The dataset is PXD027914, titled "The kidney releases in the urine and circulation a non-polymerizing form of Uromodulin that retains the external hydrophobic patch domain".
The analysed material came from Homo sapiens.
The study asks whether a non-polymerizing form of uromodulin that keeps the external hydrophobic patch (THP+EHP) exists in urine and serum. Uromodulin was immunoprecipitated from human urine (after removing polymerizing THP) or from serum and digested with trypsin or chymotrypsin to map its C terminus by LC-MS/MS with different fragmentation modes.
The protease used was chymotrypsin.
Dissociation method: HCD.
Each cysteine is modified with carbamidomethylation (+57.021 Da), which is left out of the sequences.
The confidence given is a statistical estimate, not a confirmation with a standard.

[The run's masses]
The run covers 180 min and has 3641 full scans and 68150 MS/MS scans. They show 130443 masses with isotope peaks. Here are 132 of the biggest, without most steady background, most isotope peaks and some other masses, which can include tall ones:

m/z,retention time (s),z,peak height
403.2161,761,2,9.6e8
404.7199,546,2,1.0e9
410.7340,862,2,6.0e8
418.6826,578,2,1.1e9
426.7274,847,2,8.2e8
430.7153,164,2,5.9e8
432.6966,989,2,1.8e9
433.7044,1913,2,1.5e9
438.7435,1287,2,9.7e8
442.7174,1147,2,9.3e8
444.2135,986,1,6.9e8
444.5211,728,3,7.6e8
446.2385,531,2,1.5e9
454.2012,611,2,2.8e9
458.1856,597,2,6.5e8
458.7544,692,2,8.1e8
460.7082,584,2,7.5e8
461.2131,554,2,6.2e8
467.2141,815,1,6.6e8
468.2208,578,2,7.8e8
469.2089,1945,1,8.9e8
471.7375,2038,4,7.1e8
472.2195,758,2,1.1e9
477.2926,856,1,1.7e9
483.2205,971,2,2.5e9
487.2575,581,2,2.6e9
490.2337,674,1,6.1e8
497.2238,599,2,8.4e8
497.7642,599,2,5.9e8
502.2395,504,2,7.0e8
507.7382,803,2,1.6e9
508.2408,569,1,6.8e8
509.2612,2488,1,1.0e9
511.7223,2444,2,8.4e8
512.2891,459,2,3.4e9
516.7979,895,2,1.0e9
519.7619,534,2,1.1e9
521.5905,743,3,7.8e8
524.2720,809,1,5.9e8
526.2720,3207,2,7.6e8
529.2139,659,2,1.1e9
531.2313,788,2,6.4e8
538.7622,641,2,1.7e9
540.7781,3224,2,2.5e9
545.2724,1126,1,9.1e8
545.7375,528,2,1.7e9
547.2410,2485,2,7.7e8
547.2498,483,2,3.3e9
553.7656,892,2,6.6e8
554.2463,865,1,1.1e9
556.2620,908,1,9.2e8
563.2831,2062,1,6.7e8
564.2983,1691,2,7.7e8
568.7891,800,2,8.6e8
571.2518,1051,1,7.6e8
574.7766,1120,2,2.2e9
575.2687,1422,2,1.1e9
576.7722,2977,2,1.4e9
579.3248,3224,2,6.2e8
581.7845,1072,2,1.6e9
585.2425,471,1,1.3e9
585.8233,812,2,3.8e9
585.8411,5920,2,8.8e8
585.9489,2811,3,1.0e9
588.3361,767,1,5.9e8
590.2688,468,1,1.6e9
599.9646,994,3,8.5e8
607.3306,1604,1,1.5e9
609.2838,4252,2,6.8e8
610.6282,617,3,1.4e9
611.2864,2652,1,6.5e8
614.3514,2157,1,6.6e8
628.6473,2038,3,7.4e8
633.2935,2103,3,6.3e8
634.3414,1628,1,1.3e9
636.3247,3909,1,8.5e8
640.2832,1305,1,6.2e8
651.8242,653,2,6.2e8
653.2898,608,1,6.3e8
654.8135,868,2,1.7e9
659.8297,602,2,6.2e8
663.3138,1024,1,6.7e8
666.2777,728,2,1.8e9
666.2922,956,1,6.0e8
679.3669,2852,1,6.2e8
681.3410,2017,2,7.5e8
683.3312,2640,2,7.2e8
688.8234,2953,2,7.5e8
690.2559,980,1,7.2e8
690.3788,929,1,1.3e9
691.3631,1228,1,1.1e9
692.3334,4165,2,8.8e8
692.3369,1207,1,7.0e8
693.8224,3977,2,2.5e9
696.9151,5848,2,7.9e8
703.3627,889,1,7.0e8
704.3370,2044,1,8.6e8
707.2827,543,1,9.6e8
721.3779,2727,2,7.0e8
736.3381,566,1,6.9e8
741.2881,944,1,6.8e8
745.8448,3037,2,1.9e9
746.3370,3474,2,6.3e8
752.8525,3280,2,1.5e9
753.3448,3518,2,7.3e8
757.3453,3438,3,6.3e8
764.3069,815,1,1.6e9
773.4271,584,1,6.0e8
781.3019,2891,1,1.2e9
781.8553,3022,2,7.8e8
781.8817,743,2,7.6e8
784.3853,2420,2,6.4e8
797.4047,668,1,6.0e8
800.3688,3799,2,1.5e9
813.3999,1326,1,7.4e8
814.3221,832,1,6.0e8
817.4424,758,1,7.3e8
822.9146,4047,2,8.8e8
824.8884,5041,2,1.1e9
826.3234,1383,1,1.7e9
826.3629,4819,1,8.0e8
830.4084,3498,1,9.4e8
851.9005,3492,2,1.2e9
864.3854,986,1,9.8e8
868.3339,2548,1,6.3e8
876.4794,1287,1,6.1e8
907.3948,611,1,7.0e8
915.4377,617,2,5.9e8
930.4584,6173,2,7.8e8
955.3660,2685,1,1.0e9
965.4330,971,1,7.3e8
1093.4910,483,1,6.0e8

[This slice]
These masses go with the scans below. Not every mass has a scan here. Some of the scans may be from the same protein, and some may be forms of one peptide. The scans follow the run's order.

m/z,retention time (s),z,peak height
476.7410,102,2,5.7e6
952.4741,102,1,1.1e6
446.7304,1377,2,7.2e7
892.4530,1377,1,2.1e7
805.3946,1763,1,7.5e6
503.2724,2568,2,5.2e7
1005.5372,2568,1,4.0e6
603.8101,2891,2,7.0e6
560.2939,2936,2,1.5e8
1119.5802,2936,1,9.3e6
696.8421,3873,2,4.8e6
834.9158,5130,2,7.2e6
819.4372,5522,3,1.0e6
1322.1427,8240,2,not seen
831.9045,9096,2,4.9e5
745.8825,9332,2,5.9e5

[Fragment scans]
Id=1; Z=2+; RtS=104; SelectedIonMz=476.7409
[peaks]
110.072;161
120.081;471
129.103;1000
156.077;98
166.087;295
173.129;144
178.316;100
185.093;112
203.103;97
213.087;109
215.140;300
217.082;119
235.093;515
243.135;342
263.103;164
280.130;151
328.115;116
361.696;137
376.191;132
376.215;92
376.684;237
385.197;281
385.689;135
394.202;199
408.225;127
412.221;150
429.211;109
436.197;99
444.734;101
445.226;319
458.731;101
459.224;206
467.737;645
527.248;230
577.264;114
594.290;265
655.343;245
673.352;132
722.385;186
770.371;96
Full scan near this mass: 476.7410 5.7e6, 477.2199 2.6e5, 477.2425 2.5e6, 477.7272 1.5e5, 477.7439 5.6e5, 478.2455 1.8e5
Explained peaks: parent-H2O++ 467.737, immonium F 120.081, y1 166.087, b7-H2O++ 385.197, y5 594.290, b6-H2O 655.343, b5-H2O 527.248, b7++ 394.202, y6 722.385, y2-NH3 263.103, y2 280.130, y7++ 412.221, y6++ 361.696, b7-NH3++ 385.689, b6 673.352, y3 408.225, y5-NH3 577.264, b2-H2O 213.087, int GEKN 429.211, a2 203.103, b7-NH3 770.371
Putative peptide: ETKGEKNF [99%]

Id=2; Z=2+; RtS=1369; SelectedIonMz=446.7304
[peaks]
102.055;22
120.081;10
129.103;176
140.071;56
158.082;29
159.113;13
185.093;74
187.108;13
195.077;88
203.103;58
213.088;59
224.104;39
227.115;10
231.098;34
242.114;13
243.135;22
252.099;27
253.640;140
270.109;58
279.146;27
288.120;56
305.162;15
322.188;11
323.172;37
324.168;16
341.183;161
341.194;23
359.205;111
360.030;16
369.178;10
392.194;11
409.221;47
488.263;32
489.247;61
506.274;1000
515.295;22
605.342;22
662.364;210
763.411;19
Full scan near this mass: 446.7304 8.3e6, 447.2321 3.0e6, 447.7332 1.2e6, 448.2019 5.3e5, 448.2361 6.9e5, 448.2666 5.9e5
Explained peaks: y4 506.274, y6 662.364, int GVPS 341.183, y4++ 253.640, int PS 185.093, y4-NH3 489.247, b2-H2O 213.088, a2 203.103, b3-H2O 270.109, b3 288.120, y3 409.221, y6-NH3++ 323.172, b2 231.098, y4-H2O 488.263, int PSR 341.194, a1 102.055, y5 605.342, y7 763.411, y2-NH3 305.162, y3-NH3 392.194, y2 322.188, b4-H2O 369.178, immonium F 120.081
Putative peptide: ETGVPSRF [99%]

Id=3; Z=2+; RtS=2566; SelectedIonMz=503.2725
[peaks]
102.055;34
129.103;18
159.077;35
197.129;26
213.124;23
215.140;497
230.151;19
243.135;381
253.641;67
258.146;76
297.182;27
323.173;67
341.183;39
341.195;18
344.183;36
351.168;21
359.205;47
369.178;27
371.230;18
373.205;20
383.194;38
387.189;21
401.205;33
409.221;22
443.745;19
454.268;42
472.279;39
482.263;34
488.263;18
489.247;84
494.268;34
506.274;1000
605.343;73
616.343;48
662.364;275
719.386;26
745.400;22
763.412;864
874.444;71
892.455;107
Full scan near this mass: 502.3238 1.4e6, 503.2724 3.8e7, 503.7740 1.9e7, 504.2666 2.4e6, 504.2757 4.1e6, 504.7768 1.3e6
Compared with scan 2, this peptide measures about 113.08 Da heavier. Recurring here: scan 2's y3, y4, y4++, y5, y6 and y7. Shifted by that mass: that scan's b2 to 344.183 (b3 here), b3 to 401.205 (b4 here).
Explained peaks: y4 506.274, y7 763.412, a2 215.140, b2 243.135, y6 662.364, y8 892.455, y4-NH3 489.247, int TGV 258.146, y5 605.343, y8-H2O 874.444, y4++ 253.641, y6-NH3++ 323.173, int GVPS 341.183, b4-H2O 383.194, b3 344.183, int TG 159.077, b5-H2O 482.263, immonium E 102.055, parent-H2O++ 494.268, b4 401.205, int VP 197.129, y3 409.221, y7-H2O 745.400, int ETGV 387.189, y7-H2O++ 373.205, y4-H2O 488.263, int PSR 341.195
Putative peptide: LETGVPSRF [99%]

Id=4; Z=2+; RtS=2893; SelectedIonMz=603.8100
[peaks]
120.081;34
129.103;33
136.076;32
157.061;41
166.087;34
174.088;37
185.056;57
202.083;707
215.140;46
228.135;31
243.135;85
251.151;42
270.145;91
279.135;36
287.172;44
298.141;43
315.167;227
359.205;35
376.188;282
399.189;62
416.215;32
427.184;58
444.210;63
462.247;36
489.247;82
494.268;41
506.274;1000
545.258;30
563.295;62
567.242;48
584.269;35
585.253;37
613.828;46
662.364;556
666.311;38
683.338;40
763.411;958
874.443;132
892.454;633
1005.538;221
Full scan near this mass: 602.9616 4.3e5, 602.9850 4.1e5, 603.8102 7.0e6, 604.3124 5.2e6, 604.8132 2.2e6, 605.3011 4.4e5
Against scan 3, the neutral mass is about 201.07 Da heavier. Recurring here: scan 3's y4, y6, y7 and y8. Moved by the same mass: that scan's b2 to 444.210 (b4 here), b3 to 545.258 (b5 here).
Explained peaks: y4 506.274, y7 763.411, b2 202.083, y8 892.454, y6 662.364, b3 315.167, y9 1005.538, y8-H2O 874.443, int LE 243.135, y4-NH3 489.247, b4 444.210, b4-NH3 427.184, b2-NH3 185.056, int LE-CO 215.140, a3 287.172, b3-NH3 298.141, y9-H2O++ 494.268, b7-H2O 683.338, a2 174.088, b6-NH3 585.253, b6-H2O 584.269, y1 166.087, immonium F 120.081, a4 416.215, int NL 228.135, b5 545.258
Putative peptide: SNLETGVPSRF [99%]

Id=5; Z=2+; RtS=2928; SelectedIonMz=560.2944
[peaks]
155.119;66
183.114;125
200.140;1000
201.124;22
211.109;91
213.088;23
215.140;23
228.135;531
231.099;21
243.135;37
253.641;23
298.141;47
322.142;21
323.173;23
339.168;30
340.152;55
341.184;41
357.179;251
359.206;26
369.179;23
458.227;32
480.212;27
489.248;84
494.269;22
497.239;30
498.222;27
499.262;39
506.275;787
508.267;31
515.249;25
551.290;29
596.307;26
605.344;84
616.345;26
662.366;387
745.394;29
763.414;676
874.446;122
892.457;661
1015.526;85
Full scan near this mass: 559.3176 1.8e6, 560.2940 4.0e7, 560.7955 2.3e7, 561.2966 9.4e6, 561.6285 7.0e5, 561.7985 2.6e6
Against scan 4, the neutral mass is about 87.03 Da lighter. Shared peaks include scan 4's y4, y6, y7 and y8. Moved by the same mass: that scan's b3 to 228.135 (b2 here), b4 to 357.179 (b3 here), b5 to 458.227 (b4 here).
Explained peaks: a2 200.140, y4 506.275, y7 763.414, y8 892.457, b2 228.135, y6 662.366, b3 357.179, y8-H2O 874.446, b2-NH3 211.109, y5 605.344, y4-NH3 489.248, b3-NH3 340.152, int GVPS 341.184, int LE 243.135, b4 458.227, b3-H2O 339.168, b5-H2O 497.239, parent-H2O++ 551.290, b5-NH3 498.222, b6-H2O 596.307, b5 515.249, y6-NH3++ 323.173, int ET-H2O 213.088, int LE-CO 215.140, y9-H2O++ 494.269, int ET 231.099
Putative peptide: NLETGVPSRF [99%]

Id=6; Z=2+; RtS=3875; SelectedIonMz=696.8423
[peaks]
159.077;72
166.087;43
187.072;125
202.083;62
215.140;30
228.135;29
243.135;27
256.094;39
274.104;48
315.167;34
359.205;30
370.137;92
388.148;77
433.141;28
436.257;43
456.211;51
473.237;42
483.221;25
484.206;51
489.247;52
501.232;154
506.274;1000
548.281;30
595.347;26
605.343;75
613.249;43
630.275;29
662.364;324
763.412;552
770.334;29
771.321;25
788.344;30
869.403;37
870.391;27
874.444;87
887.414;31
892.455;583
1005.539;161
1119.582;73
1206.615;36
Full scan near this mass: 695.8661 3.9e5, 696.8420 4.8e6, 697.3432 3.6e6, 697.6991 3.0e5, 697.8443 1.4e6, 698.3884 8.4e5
Compared with scan 4, the neutral mass is about 186.06 Da heavier. The peaks in common include scan 4's y1, y4, y6, y7, y8 and y9. Shifted by that mass: scan 4's b2 to 388.148 (b4 here), b3 to 501.232 (b5 here), b4 to 630.275 (b6 here).
Explained peaks: y4 506.274, y8 892.455, y7 763.412, y6 662.364, y9 1005.539, b5 501.232, b2 187.072, b4-H2O 370.137, y8-H2O 874.444, b4 388.148, y5 605.343, y10 1119.582, a2 159.077, int SN 202.083, y4-NH3 489.247, b5-NH3 484.206, b3 274.104, y1 166.087, b6-NH3 613.249, a5 473.237, b3-H2O 256.094, b9-H2O 869.403, y11 1206.615, int SNL 315.167, b9 887.414, int LE-CO 215.140, b8 788.344, int NL 228.135, b8-H2O 770.334, b6 630.275, int LE 243.135, b9-NH3 870.391, b8-NH3 771.321, b5-H2O 483.221
Putative peptide: DASNLETGVPSRF [99%]

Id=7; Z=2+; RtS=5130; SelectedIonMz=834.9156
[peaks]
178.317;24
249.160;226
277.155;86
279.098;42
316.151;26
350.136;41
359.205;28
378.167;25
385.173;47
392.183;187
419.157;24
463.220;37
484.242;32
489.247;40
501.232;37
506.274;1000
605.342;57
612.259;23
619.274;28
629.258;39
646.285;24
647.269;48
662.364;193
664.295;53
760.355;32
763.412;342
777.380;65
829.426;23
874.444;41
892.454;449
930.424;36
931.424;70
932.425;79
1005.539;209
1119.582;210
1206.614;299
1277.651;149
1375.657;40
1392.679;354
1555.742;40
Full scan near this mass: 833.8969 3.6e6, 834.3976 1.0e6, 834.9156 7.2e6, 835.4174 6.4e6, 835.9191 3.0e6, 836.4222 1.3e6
Relative to scan 6, this peptide measures about 276.15 Da heavier. Shared peaks include scan 6's y4, y5, y6, y7, y8, y9, y10 and y11. Shifted by that mass: that scan's b2 to 463.220 (b4 here), b4 to 664.295 (b6 here), b5 to 777.380 (b7 here).
Explained peaks: y4 506.274, y8 892.454, y13 1392.679, y7 763.412, y11 1206.614, a2 249.160, y10 1119.582, y9 1005.539, y6 662.364, b3 392.183, y12 1277.651, b2 277.155, b7 777.380, y5 605.342, b6 664.295, b6-NH3 647.269, int YD 279.098, y8-H2O 874.444, int YDA 350.136, y4-NH3 489.247, y14 1555.742, y13-NH3 1375.657, b4 463.220, b7-NH3 760.355, b6-H2O 646.285
Putative peptide: IYDASNLETGVPSRF [99%]

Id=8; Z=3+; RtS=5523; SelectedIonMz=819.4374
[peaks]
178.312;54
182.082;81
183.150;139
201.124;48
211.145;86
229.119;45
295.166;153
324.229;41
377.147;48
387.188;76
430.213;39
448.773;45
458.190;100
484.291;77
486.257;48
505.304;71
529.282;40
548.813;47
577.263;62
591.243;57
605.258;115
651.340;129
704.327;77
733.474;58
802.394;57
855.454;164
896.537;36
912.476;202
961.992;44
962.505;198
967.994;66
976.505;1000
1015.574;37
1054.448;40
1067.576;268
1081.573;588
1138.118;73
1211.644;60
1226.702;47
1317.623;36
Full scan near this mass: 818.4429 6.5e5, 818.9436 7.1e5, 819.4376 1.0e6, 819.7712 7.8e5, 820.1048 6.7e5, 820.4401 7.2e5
Explained peaks: b18++ 976.505, b20++ 1081.573, b17++ 912.476, b16++ 855.454, y2 295.166, int PI-CO 183.150, int PI 211.145, y1 182.082, b9++ 484.291, b21++ 1138.118, y4 505.304, b18-NH3++ 967.994, b11 1211.644, b7 733.474, b10++ 548.813, b8++ 448.773, int PII 324.229, b8 896.537
Putative peptide: VLRPGPIYAEDGDRGINQPIIY [90%]

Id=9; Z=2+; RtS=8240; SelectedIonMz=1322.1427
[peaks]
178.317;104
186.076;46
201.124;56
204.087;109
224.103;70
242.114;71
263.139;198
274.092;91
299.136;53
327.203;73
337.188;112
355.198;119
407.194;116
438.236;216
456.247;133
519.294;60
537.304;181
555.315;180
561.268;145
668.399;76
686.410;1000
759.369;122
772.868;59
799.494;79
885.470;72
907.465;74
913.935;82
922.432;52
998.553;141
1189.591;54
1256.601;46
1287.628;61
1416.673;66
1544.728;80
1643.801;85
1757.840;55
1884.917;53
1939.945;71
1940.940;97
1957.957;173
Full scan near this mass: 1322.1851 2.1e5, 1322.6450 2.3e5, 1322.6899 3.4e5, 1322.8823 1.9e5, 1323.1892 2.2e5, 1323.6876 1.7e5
Explained peaks: y2 263.139, y5 561.268, y7 759.369, y11 1189.591, b19 1884.917, y8 922.432, b13 1256.601
Putative peptide: GPPAPYPAPTGSYPTPGLYPTPSNPF [60%]; else another sequence or form [40%]

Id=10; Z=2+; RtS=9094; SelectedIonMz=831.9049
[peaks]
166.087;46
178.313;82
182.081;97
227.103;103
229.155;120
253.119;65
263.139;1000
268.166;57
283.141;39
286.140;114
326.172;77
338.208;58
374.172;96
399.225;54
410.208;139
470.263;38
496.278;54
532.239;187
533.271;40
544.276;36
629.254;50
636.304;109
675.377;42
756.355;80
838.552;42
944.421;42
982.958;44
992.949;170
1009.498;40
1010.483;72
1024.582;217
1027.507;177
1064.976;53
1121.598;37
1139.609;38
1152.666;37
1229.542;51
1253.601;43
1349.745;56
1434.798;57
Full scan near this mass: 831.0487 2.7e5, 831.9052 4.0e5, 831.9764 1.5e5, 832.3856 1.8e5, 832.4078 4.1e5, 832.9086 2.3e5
Explained peaks: y2 263.139, b10 1027.507, y3 410.208, y5 636.304, int PE 227.103, int PEF 374.172, b10-NH3 1010.483, b3-H2O 268.166, b5-H2O 496.278, y1 166.087, b12 1253.601, b10-H2O 1009.498, int NAP 283.141
Putative peptide: VSVLDVNDNAPEFPF [90%]

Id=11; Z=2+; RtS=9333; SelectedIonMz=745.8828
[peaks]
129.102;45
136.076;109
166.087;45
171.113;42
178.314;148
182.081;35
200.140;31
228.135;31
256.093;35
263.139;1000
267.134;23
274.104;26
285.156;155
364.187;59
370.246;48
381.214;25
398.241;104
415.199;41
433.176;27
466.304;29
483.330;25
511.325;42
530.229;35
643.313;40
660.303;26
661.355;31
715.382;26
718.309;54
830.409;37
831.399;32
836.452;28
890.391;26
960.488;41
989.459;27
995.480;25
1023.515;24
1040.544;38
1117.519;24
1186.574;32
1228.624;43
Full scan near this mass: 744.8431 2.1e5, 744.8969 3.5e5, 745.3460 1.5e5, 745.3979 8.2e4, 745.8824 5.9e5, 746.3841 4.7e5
Explained peaks: y2 263.139, b3 285.156, b4 398.241, y3 364.187, a4 370.246, y1 166.087, b12 1228.624, b2 171.113, b5 511.325, b10 1040.544, b8 830.409, y6 661.355, int IN-CO 200.140, int IN 228.135, int LGM[Oxidation]D 433.176, b7 715.382, a5 483.330, b4-NH3 381.214, b10-NH3 1023.515
Putative peptide: GINILGM[Oxidation]DPLSTPF [99%]

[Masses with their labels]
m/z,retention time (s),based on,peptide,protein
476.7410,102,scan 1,ETKGEKNF,C9
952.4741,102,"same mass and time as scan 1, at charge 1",ETKGEKNF,C9
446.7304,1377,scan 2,ETGVPSRF,IGKV1-33
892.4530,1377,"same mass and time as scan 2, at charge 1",ETGVPSRF,IGKV1-33
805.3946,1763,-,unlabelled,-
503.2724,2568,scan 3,LETGVPSRF,IGKV1-33
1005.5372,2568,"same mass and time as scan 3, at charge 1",LETGVPSRF,IGKV1-33
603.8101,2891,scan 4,SNLETGVPSRF,IGKV1-33
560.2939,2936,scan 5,NLETGVPSRF,IGKV1-33
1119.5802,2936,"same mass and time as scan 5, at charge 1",NLETGVPSRF,IGKV1-33
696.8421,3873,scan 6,DASNLETGVPSRF,IGKV1-33
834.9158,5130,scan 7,IYDASNLETGVPSRF,IGKV1-33
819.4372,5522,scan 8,VLRPGPIYAEDGDRGINQPIIY,CDHR5
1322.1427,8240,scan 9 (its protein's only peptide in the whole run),GPPAPYPAPTGSYPTPGLYPTPSNPF (uncertain),"MAPK1IP1L, if the peptide is right (rests on one peptide)"
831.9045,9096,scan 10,VSVLDVNDNAPEFPF,CDHR5
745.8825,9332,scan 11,GINILGM[Oxidation]DPLSTPF,C9

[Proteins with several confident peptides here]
- Scans 1 and 11: 2 peptides of Complement component C9 (C9, P02748). These scans cover residues 159-172 and 205-212 of its 559 residues.
- Scans 2, 3, 4, 5, 6 and 7: 6 peptides of Immunoglobulin kappa variable 1-33 (IGKV1-33, P01594). These scans cover residues 70-84 of its 117 residues.
- Scans 8 and 10: 2 peptides of Cadherin-related family member 5 (CDHR5, Q9HBB8). These scans cover residues 112-126 and 268-289 of its 845 residues.